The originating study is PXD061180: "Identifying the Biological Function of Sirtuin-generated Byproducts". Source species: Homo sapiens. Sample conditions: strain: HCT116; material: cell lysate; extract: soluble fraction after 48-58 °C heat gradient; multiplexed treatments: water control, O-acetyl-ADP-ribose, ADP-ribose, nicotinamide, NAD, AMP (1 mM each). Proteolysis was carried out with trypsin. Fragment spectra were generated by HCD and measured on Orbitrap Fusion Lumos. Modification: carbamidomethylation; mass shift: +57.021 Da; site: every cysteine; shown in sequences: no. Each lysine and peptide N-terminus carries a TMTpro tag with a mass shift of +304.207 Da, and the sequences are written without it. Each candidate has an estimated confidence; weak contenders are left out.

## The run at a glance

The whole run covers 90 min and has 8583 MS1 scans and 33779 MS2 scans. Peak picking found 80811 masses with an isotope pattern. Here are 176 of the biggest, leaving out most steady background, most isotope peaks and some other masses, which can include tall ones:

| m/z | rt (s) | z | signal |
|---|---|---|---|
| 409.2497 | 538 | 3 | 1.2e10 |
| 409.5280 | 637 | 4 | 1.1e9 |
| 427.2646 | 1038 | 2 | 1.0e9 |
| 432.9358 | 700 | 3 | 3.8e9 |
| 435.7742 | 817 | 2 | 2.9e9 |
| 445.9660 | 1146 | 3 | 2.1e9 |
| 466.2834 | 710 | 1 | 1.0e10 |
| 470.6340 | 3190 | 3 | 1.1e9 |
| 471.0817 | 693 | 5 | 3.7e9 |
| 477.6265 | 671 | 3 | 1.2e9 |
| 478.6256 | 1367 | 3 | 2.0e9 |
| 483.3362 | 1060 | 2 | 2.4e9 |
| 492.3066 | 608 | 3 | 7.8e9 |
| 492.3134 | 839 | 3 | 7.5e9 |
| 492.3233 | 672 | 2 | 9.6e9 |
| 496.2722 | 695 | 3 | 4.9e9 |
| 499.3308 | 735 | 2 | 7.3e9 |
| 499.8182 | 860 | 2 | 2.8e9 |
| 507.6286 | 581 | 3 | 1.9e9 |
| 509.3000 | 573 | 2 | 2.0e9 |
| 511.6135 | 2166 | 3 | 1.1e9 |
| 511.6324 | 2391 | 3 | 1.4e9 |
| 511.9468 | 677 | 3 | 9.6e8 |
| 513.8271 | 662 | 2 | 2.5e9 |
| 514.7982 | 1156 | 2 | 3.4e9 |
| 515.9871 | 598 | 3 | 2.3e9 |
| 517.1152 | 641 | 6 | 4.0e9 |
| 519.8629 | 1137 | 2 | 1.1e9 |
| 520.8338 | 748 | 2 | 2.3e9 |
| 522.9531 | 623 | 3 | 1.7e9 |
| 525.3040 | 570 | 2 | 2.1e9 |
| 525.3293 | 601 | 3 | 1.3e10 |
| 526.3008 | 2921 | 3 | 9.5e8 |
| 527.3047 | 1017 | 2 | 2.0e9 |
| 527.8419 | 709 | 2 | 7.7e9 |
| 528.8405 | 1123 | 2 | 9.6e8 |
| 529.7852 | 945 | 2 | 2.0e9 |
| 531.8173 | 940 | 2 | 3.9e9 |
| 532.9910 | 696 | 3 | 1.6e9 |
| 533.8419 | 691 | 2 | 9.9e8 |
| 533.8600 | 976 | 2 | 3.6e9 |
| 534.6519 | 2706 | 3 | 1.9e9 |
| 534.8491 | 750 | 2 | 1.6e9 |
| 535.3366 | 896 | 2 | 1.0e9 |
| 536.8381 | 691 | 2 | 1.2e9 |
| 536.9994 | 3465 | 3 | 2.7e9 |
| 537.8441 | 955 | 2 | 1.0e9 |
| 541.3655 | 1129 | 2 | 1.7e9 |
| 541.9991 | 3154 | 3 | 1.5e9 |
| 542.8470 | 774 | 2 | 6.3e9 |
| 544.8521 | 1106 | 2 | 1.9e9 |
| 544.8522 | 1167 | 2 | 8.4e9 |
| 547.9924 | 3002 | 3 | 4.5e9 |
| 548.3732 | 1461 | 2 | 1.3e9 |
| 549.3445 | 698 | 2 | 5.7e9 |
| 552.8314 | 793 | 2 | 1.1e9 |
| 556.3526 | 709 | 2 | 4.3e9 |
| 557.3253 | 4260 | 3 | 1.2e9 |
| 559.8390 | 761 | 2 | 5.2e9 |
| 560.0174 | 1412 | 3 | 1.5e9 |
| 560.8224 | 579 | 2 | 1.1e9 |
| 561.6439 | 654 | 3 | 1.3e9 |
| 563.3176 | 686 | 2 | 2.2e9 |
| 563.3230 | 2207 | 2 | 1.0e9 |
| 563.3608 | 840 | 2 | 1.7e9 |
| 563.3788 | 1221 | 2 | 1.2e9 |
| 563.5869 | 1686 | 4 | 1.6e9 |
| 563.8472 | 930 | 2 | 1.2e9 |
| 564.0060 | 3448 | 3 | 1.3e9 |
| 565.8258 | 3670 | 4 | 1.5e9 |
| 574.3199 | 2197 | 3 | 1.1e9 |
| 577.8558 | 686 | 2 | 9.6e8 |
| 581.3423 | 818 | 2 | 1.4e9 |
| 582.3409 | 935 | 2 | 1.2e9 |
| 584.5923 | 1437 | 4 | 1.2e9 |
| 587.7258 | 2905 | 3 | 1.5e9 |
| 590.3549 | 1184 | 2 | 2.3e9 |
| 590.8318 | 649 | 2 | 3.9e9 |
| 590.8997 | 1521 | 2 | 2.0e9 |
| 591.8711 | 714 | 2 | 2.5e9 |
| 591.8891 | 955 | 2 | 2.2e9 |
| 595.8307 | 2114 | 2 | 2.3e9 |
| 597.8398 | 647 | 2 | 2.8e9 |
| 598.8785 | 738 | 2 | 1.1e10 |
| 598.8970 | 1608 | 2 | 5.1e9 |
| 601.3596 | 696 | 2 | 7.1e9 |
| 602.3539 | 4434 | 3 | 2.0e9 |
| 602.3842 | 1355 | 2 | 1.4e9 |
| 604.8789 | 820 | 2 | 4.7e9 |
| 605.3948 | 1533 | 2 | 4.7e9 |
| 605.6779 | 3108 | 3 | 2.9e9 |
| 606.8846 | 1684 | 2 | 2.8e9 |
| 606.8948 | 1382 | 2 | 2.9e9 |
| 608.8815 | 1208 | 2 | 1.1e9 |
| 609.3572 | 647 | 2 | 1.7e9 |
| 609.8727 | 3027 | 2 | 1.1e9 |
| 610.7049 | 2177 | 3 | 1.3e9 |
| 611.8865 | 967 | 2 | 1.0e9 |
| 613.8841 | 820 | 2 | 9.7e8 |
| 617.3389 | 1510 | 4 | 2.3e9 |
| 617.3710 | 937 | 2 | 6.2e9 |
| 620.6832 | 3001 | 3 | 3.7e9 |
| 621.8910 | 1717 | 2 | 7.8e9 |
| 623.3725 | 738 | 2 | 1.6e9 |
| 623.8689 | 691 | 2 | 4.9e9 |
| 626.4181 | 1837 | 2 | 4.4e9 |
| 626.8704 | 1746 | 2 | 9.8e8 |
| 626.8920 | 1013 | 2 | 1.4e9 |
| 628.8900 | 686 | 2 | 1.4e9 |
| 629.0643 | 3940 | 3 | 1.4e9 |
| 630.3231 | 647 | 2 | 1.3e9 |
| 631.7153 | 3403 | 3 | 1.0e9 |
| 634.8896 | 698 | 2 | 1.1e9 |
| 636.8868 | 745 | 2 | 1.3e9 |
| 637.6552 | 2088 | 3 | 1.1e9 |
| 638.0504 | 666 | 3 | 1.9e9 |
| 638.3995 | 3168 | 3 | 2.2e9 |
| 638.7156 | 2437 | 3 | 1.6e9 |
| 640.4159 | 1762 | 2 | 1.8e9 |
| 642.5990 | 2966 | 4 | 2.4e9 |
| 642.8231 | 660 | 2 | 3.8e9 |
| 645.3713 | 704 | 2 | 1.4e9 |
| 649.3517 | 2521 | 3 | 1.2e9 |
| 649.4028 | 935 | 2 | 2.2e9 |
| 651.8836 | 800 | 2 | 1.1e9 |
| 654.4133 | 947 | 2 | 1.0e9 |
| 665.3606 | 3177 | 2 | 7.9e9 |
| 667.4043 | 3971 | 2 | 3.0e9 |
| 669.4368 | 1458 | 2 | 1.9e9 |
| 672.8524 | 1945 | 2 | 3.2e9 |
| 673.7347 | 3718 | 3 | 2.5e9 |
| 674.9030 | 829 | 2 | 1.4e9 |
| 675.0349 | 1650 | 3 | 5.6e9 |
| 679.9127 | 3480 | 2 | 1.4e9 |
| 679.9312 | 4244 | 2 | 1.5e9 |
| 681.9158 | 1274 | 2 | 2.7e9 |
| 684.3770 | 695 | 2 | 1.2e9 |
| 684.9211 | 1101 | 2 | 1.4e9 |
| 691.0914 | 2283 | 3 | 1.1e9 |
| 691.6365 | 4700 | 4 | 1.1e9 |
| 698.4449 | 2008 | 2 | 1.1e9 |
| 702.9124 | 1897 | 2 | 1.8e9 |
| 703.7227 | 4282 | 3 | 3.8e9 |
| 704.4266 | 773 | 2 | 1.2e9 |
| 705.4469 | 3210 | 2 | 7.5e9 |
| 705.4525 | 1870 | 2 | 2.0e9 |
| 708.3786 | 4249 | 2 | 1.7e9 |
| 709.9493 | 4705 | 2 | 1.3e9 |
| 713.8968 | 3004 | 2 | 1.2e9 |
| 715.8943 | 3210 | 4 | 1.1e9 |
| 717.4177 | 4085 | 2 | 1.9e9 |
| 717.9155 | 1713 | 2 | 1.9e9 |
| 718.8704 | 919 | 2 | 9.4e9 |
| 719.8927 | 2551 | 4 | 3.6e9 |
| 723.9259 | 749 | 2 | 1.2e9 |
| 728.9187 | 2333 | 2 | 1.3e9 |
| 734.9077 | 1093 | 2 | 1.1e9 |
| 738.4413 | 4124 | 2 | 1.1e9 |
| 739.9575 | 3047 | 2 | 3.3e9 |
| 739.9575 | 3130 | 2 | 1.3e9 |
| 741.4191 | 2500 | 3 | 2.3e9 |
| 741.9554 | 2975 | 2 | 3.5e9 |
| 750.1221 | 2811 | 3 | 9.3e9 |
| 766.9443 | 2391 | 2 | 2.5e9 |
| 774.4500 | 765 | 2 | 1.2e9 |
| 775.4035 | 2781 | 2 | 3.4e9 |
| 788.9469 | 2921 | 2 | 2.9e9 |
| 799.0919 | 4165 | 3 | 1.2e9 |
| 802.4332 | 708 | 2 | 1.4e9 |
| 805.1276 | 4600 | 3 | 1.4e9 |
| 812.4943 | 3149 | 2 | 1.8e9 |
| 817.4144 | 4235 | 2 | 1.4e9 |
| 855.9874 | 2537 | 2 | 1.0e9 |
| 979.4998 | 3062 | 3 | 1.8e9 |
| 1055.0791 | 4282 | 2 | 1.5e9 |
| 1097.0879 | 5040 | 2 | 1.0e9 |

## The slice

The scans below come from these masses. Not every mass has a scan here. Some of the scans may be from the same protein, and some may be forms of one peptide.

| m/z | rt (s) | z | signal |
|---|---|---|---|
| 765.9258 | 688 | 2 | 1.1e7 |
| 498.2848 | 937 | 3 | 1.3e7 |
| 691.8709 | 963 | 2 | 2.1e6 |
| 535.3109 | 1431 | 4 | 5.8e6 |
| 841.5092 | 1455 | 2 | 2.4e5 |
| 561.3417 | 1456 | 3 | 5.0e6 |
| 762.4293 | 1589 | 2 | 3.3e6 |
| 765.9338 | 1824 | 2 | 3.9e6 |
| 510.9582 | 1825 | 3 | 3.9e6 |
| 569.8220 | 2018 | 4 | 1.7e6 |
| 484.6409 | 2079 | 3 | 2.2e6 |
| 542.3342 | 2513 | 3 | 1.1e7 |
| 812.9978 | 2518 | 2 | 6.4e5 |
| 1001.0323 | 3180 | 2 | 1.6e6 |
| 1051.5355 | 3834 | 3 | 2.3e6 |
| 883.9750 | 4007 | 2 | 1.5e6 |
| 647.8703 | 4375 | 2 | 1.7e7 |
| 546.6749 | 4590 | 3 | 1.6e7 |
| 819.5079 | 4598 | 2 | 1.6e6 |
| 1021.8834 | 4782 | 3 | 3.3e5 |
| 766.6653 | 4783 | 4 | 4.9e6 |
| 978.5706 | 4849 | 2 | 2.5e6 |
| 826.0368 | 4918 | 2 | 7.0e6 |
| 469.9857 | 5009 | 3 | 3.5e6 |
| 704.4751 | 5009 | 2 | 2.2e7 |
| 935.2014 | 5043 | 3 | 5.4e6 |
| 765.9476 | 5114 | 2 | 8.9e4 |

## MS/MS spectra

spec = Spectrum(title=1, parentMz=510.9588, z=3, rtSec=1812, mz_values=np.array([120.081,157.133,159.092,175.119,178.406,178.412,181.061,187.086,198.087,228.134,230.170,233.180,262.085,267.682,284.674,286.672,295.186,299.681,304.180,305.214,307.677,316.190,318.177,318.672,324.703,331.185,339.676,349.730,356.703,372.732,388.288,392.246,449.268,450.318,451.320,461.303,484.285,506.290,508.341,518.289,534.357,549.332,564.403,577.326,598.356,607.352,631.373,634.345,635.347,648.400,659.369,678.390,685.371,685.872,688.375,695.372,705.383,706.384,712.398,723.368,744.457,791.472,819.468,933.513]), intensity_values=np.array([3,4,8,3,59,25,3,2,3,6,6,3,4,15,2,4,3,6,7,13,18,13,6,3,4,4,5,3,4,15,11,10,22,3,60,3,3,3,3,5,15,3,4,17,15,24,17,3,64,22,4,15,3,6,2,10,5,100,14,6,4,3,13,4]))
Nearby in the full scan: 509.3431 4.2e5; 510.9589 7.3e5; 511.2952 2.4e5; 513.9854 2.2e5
Best hit: SGWALNM[+15.9949]K (99%)
From: Tyrosine-protein kinase CSK (CSK, P41240)
Peak annotations:
mz,ion
159.092,imm(W)
228.134,internal LN
262.085,internal NM[+15.9949]
267.682,y2-64^2
299.681,y2^2
305.214,cleaved tag
324.703,y3-64^2
356.703,y3^2
392.246,b1
449.268,b2
451.320,y1
534.357,y2-64
598.356,y2
607.352,a3
635.347,b3
648.400,y3-64
678.390,a4
688.375,b4-18
695.372,y3-17
706.384,b4
712.398,y3
791.472,a5
819.468,b5
933.513,b6

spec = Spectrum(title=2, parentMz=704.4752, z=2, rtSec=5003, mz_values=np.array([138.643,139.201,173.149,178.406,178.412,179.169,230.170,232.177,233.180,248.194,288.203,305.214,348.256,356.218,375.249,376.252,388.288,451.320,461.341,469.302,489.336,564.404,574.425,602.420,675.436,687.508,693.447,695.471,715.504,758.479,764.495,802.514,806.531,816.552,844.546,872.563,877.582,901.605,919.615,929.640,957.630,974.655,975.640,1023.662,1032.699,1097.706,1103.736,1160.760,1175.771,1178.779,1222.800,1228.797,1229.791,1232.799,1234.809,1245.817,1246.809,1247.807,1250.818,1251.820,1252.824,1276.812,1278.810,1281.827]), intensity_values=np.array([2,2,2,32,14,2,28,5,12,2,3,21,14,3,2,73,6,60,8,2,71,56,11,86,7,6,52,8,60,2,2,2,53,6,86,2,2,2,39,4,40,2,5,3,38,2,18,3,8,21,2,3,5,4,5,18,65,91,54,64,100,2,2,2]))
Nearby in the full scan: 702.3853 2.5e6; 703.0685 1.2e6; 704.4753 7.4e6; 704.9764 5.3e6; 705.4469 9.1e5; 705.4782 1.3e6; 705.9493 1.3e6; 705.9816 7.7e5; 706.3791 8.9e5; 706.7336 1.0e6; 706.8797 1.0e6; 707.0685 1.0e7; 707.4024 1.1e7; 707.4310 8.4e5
Best hit: ALLLELK (98%)
From: Ubiquitin-conjugating enzyme E2 R1 (CDC34, P49427)
Peak annotations:
mz,ion
305.214,cleaved tag
348.256,a1
356.218,internal LLE
376.252,b1
451.320,y1
461.341,a2
469.302,internal LLLE
489.336,b2
564.404,y2
574.425,a3
602.420,b3
675.436,y3-18
687.508,a4
693.447,y3
695.471,p-18^2
715.504,b4
806.531,y4
816.552,a5
844.546,b5
901.605,y5-18
919.615,y5
929.640,a6
957.630,b6
1032.699,y6

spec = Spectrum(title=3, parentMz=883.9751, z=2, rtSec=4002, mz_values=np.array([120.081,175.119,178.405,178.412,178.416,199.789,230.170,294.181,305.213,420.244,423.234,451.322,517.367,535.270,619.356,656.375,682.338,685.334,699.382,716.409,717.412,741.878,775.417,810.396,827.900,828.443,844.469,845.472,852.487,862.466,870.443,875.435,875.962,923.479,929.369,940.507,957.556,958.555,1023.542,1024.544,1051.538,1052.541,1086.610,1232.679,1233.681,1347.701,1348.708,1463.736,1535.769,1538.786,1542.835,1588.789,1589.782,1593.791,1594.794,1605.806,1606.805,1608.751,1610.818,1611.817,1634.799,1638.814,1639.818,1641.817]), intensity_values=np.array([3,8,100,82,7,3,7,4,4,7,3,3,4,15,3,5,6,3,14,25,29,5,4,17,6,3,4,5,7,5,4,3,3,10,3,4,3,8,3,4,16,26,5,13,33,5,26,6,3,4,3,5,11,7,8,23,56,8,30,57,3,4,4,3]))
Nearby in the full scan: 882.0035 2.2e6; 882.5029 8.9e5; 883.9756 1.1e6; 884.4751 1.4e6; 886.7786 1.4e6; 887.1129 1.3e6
Best hit: DDFQLQPPVTFR (99%)
From: Nucleoplasmin-3 (NPM3, O75607)
Peak annotations:
mz,ion
120.081,imm(F)
175.119,y1
305.213,cleaved tag
420.244,b1
423.234,y3
535.270,b2
619.356,y5
682.338,b3
699.382,y6-17
716.409,y6
810.396,b4
844.469,y7
923.479,b5
957.556,y8
1023.542,a6
1024.544,a6+i
1051.538,b6
1232.679,y10
1347.701,y11

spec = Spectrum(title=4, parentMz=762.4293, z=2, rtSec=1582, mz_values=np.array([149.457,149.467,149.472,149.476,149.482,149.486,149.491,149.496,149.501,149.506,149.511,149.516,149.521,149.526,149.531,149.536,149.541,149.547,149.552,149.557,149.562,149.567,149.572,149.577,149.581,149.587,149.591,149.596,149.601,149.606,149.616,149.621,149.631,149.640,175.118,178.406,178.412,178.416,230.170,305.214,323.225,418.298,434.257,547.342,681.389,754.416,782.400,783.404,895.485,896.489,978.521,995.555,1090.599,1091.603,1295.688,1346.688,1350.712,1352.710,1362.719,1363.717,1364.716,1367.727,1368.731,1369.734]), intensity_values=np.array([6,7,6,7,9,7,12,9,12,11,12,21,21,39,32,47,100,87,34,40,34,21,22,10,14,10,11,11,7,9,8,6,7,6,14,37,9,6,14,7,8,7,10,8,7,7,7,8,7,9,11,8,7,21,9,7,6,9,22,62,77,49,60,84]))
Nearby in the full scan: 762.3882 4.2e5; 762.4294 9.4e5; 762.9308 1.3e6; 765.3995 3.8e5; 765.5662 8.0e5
Best hit: EYNALVAQGVR (90%)
From: Mth938 domain-containing protein (AAMDC, Q9H7C9)
Peak annotations:
mz,ion
175.118,y1
305.214,cleaved tag
434.257,b1
782.400,b4
895.485,b5
1090.599,y10

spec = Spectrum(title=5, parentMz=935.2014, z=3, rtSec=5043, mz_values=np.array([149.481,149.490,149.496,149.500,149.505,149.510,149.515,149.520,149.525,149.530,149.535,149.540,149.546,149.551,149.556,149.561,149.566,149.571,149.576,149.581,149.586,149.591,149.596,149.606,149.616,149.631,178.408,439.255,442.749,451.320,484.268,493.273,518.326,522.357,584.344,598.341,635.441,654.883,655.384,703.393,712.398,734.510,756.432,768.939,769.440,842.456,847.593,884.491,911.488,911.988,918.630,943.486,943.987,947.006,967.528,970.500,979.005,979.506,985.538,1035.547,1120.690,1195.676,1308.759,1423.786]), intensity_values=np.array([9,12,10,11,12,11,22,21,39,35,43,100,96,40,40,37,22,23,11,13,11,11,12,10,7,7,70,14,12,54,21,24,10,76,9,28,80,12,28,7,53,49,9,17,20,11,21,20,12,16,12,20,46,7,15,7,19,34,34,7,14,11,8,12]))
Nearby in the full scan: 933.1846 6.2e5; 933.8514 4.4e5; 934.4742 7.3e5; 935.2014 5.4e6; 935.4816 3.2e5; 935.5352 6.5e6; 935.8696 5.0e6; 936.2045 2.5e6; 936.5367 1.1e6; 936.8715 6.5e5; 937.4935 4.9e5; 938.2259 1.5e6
Best hit: NVHTQTPLLDLM[+15.9949]SDALVLAK (99%)
From: Glycylpeptide N-tetradecanoyltransferase 1 (NMT1, P30419)
Peak annotations:
mz,ion
439.255,internal PLLD
442.749,b5^2
451.320,y1
484.268,b6-18^2
493.273,b6^2
518.326,b2
522.357,y2
598.341,b8^2
635.441,y3
654.883,b9^2
655.384,b3
703.393,b10-18^2
712.398,b10^2
734.510,y4
756.432,b4
768.939,b11^2
769.440,b11^2+i
842.456,b12^2
847.593,y5
884.491,b5
918.630,y6
943.486,b14^2
967.528,b6-18
970.500,b15-17^2
979.005,b15^2
979.506,b15^2+i
985.538,b6
1035.547,b16^2
1120.690,y8
1195.676,b8
1308.759,b9
1423.786,b10

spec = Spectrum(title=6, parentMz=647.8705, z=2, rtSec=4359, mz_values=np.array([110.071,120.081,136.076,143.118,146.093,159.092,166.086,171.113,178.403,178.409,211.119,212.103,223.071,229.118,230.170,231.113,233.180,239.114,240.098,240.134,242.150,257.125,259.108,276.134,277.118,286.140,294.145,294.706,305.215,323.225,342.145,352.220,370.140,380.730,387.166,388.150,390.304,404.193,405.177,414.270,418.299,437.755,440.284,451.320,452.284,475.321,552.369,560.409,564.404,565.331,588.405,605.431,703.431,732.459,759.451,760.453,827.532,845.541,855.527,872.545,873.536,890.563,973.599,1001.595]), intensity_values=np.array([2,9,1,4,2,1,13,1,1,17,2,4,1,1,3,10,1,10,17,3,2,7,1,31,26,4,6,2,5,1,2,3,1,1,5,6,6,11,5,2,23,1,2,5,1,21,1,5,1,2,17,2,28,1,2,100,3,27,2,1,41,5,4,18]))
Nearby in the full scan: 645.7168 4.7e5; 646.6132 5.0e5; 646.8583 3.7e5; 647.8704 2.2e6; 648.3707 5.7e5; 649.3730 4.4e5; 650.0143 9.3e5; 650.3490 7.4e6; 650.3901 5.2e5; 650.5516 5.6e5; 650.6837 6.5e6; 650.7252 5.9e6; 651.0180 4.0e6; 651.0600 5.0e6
Best hit: IGIDGIQQF (99%)
From: DCN1-like protein 1 (DCUN1D1, Q96GG9)
Peak annotations:
mz,ion
120.081,imm(F)
143.118,internal GI-28
166.086,y1
171.113,internal GI
229.118,internal ID
242.150,internal IQ
257.125,internal QQ
276.134,y2-18
277.118,y2-17
286.140,internal GID
294.145,y2
305.215,cleaved tag
390.304,a1
404.193,y3-18
405.177,y3-17
418.299,b1
475.321,b2
560.409,a3
588.405,b3
703.431,b4
732.459,a5
760.453,b5
845.541,a6
855.527,b6-18
873.536,b6
973.599,a7
1001.595,b7

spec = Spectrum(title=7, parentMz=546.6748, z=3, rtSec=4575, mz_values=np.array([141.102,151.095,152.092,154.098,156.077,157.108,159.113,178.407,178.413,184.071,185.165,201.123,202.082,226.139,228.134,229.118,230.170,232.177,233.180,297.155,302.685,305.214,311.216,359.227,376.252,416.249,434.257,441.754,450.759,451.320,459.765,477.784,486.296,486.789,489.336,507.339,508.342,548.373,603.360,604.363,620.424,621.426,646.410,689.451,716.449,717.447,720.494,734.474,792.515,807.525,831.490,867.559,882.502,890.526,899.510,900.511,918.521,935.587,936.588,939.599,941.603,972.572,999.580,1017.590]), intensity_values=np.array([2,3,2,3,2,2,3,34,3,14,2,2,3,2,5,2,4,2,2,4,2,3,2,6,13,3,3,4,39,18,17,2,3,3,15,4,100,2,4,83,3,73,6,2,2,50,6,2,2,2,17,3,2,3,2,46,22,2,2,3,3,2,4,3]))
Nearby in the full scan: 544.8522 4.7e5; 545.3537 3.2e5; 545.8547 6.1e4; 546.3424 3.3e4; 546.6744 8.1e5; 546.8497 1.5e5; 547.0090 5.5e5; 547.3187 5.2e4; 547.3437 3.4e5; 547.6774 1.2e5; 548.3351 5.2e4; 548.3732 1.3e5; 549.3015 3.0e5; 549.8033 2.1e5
Best hit: ALDLNSVLGK (99%)
From: Aminoacyl tRNA synthase complex-interacting multifunctional protein 2 (AIMP2, Q13155)
Peak annotations:
mz,ion
184.071,internal NS-18
201.123,internal LD-28
202.082,internal NS
228.134,internal LN
229.118,internal LD
305.214,cleaved tag
311.216,y3^2
376.252,b1
451.320,y1
489.336,b2
508.342,y2
604.363,b3
621.426,y3
689.451,a4
717.447,b4
720.494,y4
807.525,y5
831.490,b5
890.526,a6
900.511,b6-18
918.521,b6
999.580,b7-18
1017.590,b7

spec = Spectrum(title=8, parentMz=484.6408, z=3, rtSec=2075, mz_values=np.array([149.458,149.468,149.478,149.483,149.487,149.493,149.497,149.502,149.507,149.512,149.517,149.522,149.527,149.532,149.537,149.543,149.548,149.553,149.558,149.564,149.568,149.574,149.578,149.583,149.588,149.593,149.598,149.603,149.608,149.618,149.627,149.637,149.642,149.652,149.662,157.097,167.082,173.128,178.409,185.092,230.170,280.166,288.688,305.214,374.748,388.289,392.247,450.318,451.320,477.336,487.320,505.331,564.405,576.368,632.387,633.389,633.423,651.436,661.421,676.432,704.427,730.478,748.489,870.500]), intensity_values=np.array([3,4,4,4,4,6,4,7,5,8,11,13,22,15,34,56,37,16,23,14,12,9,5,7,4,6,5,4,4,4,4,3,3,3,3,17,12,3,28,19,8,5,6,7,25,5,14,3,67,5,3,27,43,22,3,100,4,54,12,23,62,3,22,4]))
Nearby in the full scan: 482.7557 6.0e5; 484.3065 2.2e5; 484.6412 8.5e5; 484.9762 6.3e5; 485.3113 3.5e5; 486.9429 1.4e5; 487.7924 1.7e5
Best hit: SLAGAPSLK (99%)
From: Centrosomal protein 43 (CEP43, O95684)
Peak annotations:
mz,ion
157.097,internal PS-28
167.082,internal PS-18
185.092,internal PS
305.214,cleaved tag
374.748,y4^2
392.247,b1
451.320,y1
477.336,a2
487.320,b2-18
505.331,b2
564.405,y2
576.368,b3
633.389,b4
633.423,y3-18
651.436,y3
676.432,a5
704.427,b5
730.478,y4-18
748.489,y4
870.500,b7-18

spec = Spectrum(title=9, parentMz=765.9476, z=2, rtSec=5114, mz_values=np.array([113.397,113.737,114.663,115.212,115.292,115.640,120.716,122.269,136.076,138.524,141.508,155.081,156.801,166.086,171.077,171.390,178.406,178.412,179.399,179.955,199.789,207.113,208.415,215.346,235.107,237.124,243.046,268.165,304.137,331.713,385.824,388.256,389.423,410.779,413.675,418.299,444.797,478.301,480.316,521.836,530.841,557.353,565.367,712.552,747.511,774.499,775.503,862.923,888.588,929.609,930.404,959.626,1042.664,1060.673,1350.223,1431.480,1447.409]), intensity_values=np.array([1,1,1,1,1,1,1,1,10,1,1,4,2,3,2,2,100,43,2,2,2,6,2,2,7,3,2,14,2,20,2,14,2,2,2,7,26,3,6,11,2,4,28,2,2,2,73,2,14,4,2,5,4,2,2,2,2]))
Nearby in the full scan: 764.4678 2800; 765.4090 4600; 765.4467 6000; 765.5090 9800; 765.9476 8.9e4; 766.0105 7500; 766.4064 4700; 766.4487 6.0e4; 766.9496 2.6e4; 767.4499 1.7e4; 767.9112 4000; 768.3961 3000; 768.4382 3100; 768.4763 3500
Best hit: LFPLLATAYAF (99%)
From: Peroxisomal acyl-coenzyme A oxidase 1 (ACOX1, Q15067)
Peak annotations:
mz,ion
136.076,imm(Y)
166.086,y1
237.124,y2
418.299,b1
565.367,b2
747.511,a4
775.503,b4
888.588,b5
959.626,b6
1042.664,b7-18
1060.673,b7

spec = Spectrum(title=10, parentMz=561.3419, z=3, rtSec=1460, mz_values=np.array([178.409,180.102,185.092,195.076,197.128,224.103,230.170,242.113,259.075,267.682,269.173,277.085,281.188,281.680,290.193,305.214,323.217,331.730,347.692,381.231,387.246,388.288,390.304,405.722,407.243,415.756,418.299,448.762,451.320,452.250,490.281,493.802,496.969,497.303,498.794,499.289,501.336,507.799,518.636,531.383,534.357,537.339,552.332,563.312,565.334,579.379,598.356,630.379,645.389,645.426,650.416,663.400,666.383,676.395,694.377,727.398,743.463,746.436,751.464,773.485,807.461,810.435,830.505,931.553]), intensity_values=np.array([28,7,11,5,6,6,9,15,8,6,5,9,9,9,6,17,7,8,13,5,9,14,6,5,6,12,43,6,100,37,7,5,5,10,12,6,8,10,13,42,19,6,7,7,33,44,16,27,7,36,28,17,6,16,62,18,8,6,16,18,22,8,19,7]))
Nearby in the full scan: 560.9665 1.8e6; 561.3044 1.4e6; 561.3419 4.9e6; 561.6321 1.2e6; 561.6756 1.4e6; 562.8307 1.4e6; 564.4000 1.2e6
Best hit: LLNQGTTAQK (99%)
From: Peroxisomal acyl-coenzyme A oxidase 1 (ACOX1, Q15067)
Peak annotations:
mz,ion
281.680,y2-17^2
290.193,y2^2
305.214,cleaved tag
390.304,a1
418.299,b1
451.320,y1
531.383,b2
579.379,y2
645.426,b3
650.416,y3
751.464,y4
773.485,b4
830.505,b5
931.553,b6

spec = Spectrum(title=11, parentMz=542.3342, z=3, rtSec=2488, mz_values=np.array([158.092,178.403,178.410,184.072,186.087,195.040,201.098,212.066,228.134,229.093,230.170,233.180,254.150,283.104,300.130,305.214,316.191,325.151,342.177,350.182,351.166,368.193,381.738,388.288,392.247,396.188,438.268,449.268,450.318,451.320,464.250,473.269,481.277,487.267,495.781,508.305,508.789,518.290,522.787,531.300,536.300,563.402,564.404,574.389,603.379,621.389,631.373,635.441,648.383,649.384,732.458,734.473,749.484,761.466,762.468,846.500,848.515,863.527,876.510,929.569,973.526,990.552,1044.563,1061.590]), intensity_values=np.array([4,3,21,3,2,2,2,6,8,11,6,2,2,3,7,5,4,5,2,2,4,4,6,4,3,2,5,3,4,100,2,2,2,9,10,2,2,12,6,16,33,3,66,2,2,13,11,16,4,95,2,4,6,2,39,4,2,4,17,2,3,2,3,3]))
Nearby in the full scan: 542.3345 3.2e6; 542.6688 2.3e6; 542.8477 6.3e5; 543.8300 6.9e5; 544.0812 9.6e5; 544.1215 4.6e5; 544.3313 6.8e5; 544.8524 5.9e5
Best hit: SGSLLNNAIK (99%)
From: Alpha-2-macroglobulin (A2M, P01023) (or a close relative)
Peak annotations:
mz,ion
158.092,internal NA-28
186.087,internal NA
201.098,internal NN-28
228.134,internal LN
229.093,internal NN
300.130,internal NNA
305.214,cleaved tag
342.177,internal LNN
392.247,b1
449.268,b2
451.320,y1
508.305,a3
518.290,b3-18
536.300,b3
564.404,y2
621.389,a4
631.373,b4-18
635.441,y3
649.384,b4
732.458,y4-17
734.473,a5
749.484,y4
762.468,b5
846.500,y5-17
848.515,a6
863.527,y5
876.510,b6
973.526,b7-17
990.552,b7
1044.563,b8-17
1061.590,b8

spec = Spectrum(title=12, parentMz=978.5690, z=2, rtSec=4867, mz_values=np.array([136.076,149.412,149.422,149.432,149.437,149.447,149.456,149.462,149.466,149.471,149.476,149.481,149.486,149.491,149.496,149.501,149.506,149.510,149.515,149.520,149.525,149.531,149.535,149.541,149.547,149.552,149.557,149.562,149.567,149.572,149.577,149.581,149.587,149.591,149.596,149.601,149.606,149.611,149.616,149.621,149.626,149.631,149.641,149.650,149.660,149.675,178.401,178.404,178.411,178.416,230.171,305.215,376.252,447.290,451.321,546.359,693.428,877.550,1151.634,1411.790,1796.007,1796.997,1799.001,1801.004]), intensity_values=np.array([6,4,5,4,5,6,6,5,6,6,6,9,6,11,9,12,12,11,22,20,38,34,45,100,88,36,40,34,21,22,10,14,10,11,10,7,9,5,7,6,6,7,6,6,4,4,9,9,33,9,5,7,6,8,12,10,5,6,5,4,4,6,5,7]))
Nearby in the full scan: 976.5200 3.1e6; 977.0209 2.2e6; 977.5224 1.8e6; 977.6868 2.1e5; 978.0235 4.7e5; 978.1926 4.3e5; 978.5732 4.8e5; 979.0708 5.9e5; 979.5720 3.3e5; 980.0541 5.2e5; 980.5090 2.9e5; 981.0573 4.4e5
Best hit: AAVFLALEEQEK (90%)
From: Centrosomal protein 43 (CEP43, O95684)
Peak annotations:
mz,ion
305.215,cleaved tag
376.252,b1
447.290,b2
451.321,y1
546.359,b3
693.428,b4
877.550,b6

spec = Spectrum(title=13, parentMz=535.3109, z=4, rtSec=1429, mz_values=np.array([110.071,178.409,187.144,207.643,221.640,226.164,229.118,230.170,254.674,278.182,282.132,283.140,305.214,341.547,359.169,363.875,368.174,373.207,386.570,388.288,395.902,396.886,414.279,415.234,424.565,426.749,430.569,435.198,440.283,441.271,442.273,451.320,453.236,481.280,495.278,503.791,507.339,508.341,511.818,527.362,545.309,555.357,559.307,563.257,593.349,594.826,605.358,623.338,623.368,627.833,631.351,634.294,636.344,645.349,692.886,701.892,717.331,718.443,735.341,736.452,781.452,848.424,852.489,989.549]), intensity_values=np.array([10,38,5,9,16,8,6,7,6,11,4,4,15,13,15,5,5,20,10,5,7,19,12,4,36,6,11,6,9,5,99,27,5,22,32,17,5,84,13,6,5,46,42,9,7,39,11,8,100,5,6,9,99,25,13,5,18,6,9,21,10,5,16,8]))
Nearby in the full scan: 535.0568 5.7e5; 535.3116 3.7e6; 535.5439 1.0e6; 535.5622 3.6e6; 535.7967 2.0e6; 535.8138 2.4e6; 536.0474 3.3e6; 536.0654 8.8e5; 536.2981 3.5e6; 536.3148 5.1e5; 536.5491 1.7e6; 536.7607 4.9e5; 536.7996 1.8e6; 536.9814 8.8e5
Best hit: HIPEAHQATLLDGK (99%)
From: Biorientation of chromosomes in cell division protein 1-like 1 (BOD1L1, Q8NFC6)
Peak annotations:
mz,ion
110.071,imm(H)
221.640,b1^2
226.164,y1^2
229.118,internal LD
254.674,y2^2
278.182,b2^2
305.214,cleaved tag
373.207,b7^3
396.886,b8^3
414.279,a1
426.749,b5^2
430.569,b9^3
435.198,internal PEAH
442.273,b1
451.320,y1
495.278,b6^2
508.341,y2
527.362,a2
555.357,b2
559.307,b7^2
563.257,internal PEAHQ
594.826,b8^2
605.358,y3-18
623.368,y3
634.294,internal PEAHQA
636.344,b9-18^2
645.349,b9^2
692.886,b10-18^2
701.892,b10^2
718.443,y4-18
736.452,y4
781.452,b4
852.489,b5
989.549,b6

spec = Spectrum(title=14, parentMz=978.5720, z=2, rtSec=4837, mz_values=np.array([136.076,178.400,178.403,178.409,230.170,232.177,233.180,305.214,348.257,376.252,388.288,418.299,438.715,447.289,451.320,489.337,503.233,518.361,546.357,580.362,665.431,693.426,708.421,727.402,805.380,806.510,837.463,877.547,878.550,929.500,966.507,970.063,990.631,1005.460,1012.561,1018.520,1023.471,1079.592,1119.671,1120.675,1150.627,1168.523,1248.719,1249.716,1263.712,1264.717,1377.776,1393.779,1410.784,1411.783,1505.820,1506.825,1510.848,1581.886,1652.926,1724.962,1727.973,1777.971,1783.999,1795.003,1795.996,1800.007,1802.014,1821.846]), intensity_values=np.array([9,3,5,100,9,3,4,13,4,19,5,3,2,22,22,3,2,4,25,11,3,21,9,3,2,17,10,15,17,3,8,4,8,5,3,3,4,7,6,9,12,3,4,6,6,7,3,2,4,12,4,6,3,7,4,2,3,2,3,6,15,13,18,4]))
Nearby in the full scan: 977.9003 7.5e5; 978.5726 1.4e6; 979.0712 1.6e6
Same precursor as scan 12. Recurring here: scan 12's b1, b2, b3, b4, b6 and y1.
Best hit: AAVFLALEEQEK (99%)
From: Centrosomal protein 43 (CEP43, O95684)
Peak annotations:
mz,ion
305.214,cleaved tag
348.257,a1
376.252,b1
447.289,b2
451.320,y1
518.361,a3
546.357,b3
580.362,y2
665.431,a4
693.426,b4
708.421,y3
806.510,b5
837.463,y4
877.547,b6
878.550,b6+i
966.507,y5
970.063,p-17^2
990.631,b7
1079.592,y6
1119.671,b8
1150.627,y7
1248.719,b9
1249.716,b9+i
1263.712,y8
1264.717,y8+i
1410.784,y9
1505.820,b11
1506.825,b11+i

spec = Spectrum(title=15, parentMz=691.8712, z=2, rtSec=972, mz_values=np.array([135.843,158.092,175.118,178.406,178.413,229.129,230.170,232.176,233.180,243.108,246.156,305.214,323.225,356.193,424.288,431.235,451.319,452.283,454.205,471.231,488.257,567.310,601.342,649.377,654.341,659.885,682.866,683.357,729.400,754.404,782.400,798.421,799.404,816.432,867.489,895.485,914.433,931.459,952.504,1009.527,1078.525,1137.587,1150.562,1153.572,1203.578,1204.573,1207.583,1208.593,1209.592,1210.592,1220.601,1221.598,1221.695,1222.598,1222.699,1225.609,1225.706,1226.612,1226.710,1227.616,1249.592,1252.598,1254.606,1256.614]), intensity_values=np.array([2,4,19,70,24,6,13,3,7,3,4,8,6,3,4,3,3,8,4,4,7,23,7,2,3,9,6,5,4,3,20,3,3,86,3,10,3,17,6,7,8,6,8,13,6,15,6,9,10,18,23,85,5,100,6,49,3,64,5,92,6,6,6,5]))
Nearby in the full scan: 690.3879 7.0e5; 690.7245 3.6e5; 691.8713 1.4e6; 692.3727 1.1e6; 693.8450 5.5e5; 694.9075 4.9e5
Best hit: FDSQLGGQAR (99%)
From: Cingulin (CGN, Q9P2M7)
Peak annotations:
mz,ion
158.092,y1-17
175.118,y1
229.129,y2-17
243.108,internal GGQ
246.156,y2
305.214,cleaved tag
356.193,internal QLGG
424.288,a1
431.235,y4
452.283,b1
471.231,y5-17
488.257,y5
567.310,b2
601.342,y6
654.341,b3
682.866,p-18^2
683.357,p-17^2
729.400,y7
754.404,a4
782.400,b4
798.421,y8-18
799.404,y8-17
816.432,y8
867.489,a5
895.485,b5
914.433,y9-17
931.459,y9
952.504,b6
1009.527,b7
1137.587,b8

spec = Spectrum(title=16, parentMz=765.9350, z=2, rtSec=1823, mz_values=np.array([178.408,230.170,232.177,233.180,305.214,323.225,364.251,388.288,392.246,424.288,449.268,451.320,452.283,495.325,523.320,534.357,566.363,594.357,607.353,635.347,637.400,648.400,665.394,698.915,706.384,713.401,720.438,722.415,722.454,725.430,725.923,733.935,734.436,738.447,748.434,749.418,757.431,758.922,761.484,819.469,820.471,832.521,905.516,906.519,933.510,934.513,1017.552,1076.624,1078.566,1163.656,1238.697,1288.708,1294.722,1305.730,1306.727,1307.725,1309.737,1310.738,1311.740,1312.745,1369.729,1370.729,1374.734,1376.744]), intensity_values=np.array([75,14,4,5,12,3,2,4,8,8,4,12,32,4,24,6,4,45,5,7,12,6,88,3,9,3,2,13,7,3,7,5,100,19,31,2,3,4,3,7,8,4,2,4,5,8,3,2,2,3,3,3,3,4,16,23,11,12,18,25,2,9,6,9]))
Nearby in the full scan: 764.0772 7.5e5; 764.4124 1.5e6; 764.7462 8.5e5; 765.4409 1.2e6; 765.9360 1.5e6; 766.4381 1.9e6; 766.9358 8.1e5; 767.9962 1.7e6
Same neutral mass as scan 1, in a different charge state and at about the same time. Shared peaks include scan 1's b1, b2, b3, b4, b5, b6 and y1.
Best hit: SGWALNM[+15.9949]K (90%)
From: Tyrosine-protein kinase CSK (CSK, P41240)
Peak annotations:
mz,ion
305.214,cleaved tag
364.251,a1
392.246,b1
449.268,b2
451.320,y1
534.357,y2-64
607.353,a3
635.347,b3
648.400,y3-64
706.384,b4
733.935,p-64^2
761.484,y4-64
819.469,b5
832.521,y5-64
905.516,a6
933.510,b6

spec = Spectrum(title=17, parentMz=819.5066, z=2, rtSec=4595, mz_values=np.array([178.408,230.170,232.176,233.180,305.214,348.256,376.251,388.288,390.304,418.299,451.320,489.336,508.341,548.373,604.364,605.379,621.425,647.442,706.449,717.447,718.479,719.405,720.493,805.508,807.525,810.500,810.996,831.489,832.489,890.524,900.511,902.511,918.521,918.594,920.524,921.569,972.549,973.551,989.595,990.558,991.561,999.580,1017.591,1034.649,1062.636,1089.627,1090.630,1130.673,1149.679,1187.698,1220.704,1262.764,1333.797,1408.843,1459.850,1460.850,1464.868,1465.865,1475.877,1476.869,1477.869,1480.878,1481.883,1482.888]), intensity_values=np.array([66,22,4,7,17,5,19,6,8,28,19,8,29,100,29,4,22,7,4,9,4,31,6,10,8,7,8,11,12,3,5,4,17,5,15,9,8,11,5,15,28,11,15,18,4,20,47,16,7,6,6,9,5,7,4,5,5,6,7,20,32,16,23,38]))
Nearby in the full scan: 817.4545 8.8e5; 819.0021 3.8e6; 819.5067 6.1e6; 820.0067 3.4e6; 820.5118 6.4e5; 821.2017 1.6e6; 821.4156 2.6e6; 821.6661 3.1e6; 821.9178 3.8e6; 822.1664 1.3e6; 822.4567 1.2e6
Same neutral mass as scan 7, at another charge and at about the same time. The peaks in common include scan 7's b5, b6, b7, y1, y2, y3, y4 and y5.
Best hit: ALDLNSVLGK (99%)
From: Aminoacyl tRNA synthase complex-interacting multifunctional protein 2 (AIMP2, Q13155)
Peak annotations:
mz,ion
305.214,cleaved tag
348.256,a1
376.251,b1
451.320,y1
489.336,b2
508.341,y2
604.364,b3
621.425,y3
717.447,b4
720.493,y4
807.525,y5
810.500,p-18^2
810.996,p-17^2
831.489,b5
890.524,a6
900.511,b6-18
918.521,b6
921.569,y6
989.595,a7
999.580,b7-18
1017.591,b7
1034.649,y7
1130.673,b8
1149.679,y8
1187.698,b9
1262.764,y9

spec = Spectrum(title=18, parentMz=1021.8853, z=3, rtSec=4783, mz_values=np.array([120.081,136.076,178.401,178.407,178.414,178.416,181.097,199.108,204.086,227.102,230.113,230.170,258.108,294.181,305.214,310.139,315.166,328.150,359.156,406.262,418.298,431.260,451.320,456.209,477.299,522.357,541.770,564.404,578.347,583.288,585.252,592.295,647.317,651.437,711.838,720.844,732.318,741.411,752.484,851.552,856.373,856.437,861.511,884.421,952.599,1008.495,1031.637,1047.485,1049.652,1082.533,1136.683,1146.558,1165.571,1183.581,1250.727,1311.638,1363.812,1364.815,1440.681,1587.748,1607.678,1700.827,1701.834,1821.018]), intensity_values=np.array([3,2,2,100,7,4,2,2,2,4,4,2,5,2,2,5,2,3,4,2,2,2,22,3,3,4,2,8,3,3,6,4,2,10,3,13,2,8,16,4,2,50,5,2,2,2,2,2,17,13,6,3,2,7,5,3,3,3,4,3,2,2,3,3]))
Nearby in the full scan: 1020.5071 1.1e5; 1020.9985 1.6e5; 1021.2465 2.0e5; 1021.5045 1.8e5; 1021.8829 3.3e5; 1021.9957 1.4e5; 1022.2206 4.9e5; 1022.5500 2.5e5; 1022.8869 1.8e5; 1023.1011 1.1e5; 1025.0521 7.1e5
Best hit: TATYDPETQEFILNSPTVTSIK (99%)
From: Peroxisomal acyl-coenzyme A oxidase 1 (ACOX1, Q15067)
Peak annotations:
mz,ion
120.081,imm(F)
136.076,imm(Y)
181.097,internal PT-18
199.108,internal PT
227.102,internal PE
230.113,internal TQ
258.108,internal QE
305.214,cleaved tag
310.139,internal PET-18
315.166,internal LNS
328.150,internal PET
359.156,internal ETQ
406.262,b1
451.320,y1
456.209,internal PETQ
477.299,b2
564.404,y2
578.347,b3
585.252,internal PETQE
651.437,y3
732.318,internal PETQEF
741.411,b4
752.484,y4
851.552,y5
856.437,b5
952.599,y6
1031.637,y7-18
1049.652,y7
1082.533,b7
1136.683,y8
1165.571,b8-18
1183.581,b8
1250.727,y9
1311.638,b9
1363.812,y10
1364.815,y10+i
1440.681,b10
1587.748,b11
1700.827,b12
1701.834,b12+i

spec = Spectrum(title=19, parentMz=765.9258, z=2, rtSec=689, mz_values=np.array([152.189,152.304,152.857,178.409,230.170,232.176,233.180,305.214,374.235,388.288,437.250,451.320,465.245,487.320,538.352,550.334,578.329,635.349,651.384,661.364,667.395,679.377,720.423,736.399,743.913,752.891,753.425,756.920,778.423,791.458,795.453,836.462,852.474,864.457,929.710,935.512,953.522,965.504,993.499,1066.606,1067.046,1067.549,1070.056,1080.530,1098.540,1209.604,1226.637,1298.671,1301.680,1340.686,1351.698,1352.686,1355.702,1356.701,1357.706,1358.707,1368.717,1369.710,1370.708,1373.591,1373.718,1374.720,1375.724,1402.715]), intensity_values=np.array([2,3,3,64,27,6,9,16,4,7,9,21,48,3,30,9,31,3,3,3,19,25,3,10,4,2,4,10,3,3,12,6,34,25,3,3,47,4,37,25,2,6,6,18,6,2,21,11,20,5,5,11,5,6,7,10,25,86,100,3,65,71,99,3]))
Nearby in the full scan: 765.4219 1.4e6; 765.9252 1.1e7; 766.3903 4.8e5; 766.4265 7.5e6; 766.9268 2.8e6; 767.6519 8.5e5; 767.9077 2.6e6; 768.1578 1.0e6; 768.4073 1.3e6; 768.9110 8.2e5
Best hit: CITGQESK (99%)
From: Biorientation of chromosomes in cell division protein 1-like 1 (BOD1L1, Q8NFC6)
Peak annotations:
mz,ion
305.214,cleaved tag
437.250,a1
451.320,y1
465.245,b1
538.352,y2
550.334,a2
578.329,b2
651.384,a3
661.364,b3-18
667.395,y3
679.377,b3
736.399,b4
756.920,p-18^2
778.423,y4-17
795.453,y4
836.462,a5
852.474,y5
864.457,b5
935.512,y6-18
953.522,y6
965.504,a6
993.499,b6
1066.606,y7
1080.530,b7

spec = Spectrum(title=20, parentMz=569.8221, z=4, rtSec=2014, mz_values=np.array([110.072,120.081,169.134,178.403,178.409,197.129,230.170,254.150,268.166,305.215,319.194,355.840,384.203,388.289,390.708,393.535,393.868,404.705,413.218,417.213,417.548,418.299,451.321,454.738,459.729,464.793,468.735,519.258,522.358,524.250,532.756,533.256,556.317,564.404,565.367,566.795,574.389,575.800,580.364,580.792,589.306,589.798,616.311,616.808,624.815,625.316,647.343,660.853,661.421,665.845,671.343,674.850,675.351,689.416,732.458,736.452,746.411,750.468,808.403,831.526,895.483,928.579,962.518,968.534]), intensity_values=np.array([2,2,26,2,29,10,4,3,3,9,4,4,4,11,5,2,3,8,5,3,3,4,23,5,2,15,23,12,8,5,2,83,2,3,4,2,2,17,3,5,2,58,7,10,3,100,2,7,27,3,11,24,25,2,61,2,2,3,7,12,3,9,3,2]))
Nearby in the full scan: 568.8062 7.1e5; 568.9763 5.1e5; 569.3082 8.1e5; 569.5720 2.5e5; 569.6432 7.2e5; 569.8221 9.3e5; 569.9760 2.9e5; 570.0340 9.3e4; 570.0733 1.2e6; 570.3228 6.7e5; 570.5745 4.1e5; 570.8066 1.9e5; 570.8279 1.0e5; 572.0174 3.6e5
Best hit: NHDHQEIAVPVAN[-17.0265]LK (75%)
From: Nucleoplasmin-3 (NPM3, O75607), if the peptide is right
Peak annotations:
mz,ion
110.072,imm(H)
169.134,internal VP-28
197.129,internal VP
268.166,internal AVP
305.215,cleaved tag
355.840,b6^3
393.535,b7^3
404.705,b4^2
417.213,b8^3
417.548,b8^3+i
451.321,y1
459.729,b5-18^2
464.793,y6^2
468.735,b5^2
524.250,b6-18^2
533.256,b6^2
556.317,b2
564.404,y2
580.792,b7-18^2
589.798,b7^2
616.311,b8-18^2
616.808,b8-17^2
625.316,b8^2
661.421,y3
665.845,b9-18^2
671.343,b3
674.850,b9^2
675.351,b9^2+i
732.458,y4
808.403,b4
831.526,y5
928.579,y6

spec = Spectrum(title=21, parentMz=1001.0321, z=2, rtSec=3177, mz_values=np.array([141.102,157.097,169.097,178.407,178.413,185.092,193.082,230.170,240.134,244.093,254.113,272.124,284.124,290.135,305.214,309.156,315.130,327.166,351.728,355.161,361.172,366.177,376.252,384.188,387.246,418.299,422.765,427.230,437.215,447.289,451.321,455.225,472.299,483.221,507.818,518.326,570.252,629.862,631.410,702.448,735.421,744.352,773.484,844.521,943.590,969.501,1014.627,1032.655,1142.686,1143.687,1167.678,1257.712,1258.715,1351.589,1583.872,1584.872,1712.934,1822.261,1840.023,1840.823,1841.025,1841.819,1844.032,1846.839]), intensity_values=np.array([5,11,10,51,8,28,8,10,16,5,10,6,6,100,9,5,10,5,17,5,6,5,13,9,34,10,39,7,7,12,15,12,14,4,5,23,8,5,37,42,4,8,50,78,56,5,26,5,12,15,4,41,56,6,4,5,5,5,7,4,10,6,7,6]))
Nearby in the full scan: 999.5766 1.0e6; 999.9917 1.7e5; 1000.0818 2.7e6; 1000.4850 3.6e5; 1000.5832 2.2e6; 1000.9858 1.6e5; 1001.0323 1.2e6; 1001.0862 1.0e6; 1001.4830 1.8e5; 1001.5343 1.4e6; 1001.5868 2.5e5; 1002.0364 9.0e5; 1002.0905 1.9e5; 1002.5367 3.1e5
Best hit: AAALAAAVAQDPAASGAPSS (99%)
From: Large ribosomal subunit protein mL64 (GADD45GIP1, Q8TAE8)
Peak annotations:
mz,ion
141.102,internal PA-28
157.097,internal PS-28
169.097,internal PA
185.092,internal PS
193.082,y2
240.134,internal PAA
244.093,internal QD
272.124,y3-18
284.124,internal DPA
290.135,y3
305.214,cleaved tag
315.130,internal AQD
327.166,internal PAAS
355.161,internal DPAA
361.172,y4
376.252,b1
384.188,internal PAASG
447.289,b2
455.225,internal PAASGA
518.326,b3
631.410,b4
702.448,b5
744.352,y9
773.484,b6
844.521,b7
943.590,b8
1014.627,b9
1142.686,b10
1143.687,b10+i
1257.712,b11
1258.715,b11+i
1583.872,b15
1584.872,b15+i

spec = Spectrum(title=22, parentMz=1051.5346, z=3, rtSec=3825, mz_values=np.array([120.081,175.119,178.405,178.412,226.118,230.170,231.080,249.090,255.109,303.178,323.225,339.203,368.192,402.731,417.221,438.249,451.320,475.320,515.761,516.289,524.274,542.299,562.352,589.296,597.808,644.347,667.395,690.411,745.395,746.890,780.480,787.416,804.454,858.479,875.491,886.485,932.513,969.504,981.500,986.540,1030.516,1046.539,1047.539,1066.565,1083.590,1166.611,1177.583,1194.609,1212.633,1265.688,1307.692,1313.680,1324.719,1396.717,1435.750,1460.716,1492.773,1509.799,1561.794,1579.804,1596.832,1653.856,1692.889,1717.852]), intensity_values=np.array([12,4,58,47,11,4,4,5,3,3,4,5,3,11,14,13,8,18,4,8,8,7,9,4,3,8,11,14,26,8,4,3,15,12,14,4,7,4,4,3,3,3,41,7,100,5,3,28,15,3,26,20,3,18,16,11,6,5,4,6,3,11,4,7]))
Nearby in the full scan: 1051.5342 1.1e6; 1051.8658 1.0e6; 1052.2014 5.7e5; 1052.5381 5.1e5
Best hit: GISQNAGDFLQGSIM[+15.9949]TEPQITQVNQR (99%)
From: Peroxisomal acyl-coenzyme A oxidase 1 (ACOX1, Q15067)
Peak annotations:
mz,ion
120.081,imm(F)
175.119,y1
226.118,internal PQ
231.080,internal M[+15.9949]T-18
249.090,internal M[+15.9949]T
303.178,y2
339.203,internal PQI
417.221,y3
475.320,b2
516.289,y4
542.299,y9^2
562.352,b3
644.347,y5
690.411,b4
745.395,y6
804.454,b5
858.479,y7
875.491,b6
932.513,b7
969.504,y8-17
986.540,y8
1030.516,b8-17
1047.539,b8
1066.565,y9-17
1083.590,y9
1166.611,a9
1177.583,b9-17
1194.609,b9
1212.633,y10
1307.692,b10
1313.680,y11
1396.717,y12-64
1435.750,b11
1460.716,y12
1492.773,b12
1509.799,y13-64
1561.794,b13-18
1579.804,b13
1596.832,y14-64
1653.856,y15-64
1692.889,b14
1717.852,y15

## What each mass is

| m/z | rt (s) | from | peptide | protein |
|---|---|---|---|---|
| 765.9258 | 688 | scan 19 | CITGQESK | BOD1L1 |
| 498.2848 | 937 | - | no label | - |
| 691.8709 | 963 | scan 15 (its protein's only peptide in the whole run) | FDSQLGGQAR | CGN (rests on one peptide) |
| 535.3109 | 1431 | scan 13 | HIPEAHQATLLDGK | BOD1L1 |
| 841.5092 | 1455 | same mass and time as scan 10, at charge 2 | LLNQGTTAQK | ACOX1 |
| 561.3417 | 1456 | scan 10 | LLNQGTTAQK | ACOX1 |
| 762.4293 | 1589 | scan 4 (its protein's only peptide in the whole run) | EYNALVAQGVR | AAMDC (rests on one peptide) |
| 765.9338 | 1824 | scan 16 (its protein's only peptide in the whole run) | SGWALNM[+15.9949]K | CSK (rests on one peptide) |
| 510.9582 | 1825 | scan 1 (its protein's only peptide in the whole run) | SGWALNM[+15.9949]K | CSK (rests on one peptide) |
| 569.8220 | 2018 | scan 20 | NHDHQEIAVPVAN[-17.0265]LK (uncertain) | NPM3, if the peptide is right |
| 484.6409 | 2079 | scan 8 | SLAGAPSLK | CEP43 |
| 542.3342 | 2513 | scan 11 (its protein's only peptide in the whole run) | SGSLLNNAIK | A2M (or a close relative) (rests on one peptide) |
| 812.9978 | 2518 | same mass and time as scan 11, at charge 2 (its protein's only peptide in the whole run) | SGSLLNNAIK | A2M (or a close relative) (rests on one peptide) |
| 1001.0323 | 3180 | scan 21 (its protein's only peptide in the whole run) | AAALAAAVAQDPAASGAPSS | GADD45GIP1 (rests on one peptide) |
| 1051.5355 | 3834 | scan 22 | GISQNAGDFLQGSIM[+15.9949]TEPQITQVNQR | ACOX1 |
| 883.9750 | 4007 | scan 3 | DDFQLQPPVTFR | NPM3 |
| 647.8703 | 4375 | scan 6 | IGIDGIQQF | DCUN1D1 |
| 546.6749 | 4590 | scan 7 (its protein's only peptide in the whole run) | ALDLNSVLGK | AIMP2 (rests on one peptide) |
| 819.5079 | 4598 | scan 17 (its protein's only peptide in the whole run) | ALDLNSVLGK | AIMP2 (rests on one peptide) |
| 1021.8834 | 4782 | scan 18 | TATYDPETQEFILNSPTVTSIK | ACOX1 |
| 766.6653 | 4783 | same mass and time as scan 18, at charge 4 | TATYDPETQEFILNSPTVTSIK | ACOX1 |
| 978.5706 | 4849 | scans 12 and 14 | AAVFLALEEQEK | CEP43 |
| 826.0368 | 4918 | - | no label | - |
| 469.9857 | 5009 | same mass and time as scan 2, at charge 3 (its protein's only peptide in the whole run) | ALLLELK | CDC34 (rests on one peptide) |
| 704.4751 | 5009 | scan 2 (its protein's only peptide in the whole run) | ALLLELK | CDC34 (rests on one peptide) |
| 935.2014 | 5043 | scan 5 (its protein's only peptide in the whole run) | NVHTQTPLLDLM[+15.9949]SDALVLAK | NMT1 (rests on one peptide) |
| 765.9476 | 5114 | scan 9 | LFPLLATAYAF | ACOX1 |

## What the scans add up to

- Scans 8, 12 and 14: 2 peptides of Centrosomal protein 43 (CEP43, O95684). These scans cover residues 39-50 and 295-303 of its 399 residues.
- Scans 9, 10, 18 and 22: 4 peptides of Peroxisomal acyl-coenzyme A oxidase 1 (ACOX1, Q15067). These scans cover residues 111-120, 153-174, 331-341 and 566-591 of its 660 residues.
- Scans 13 and 19: 2 peptides of Biorientation of chromosomes in cell division protein 1-like 1 (BOD1L1, Q8NFC6). These scans cover residues 1365-1378 and 2570-2577 of its 3051 residues.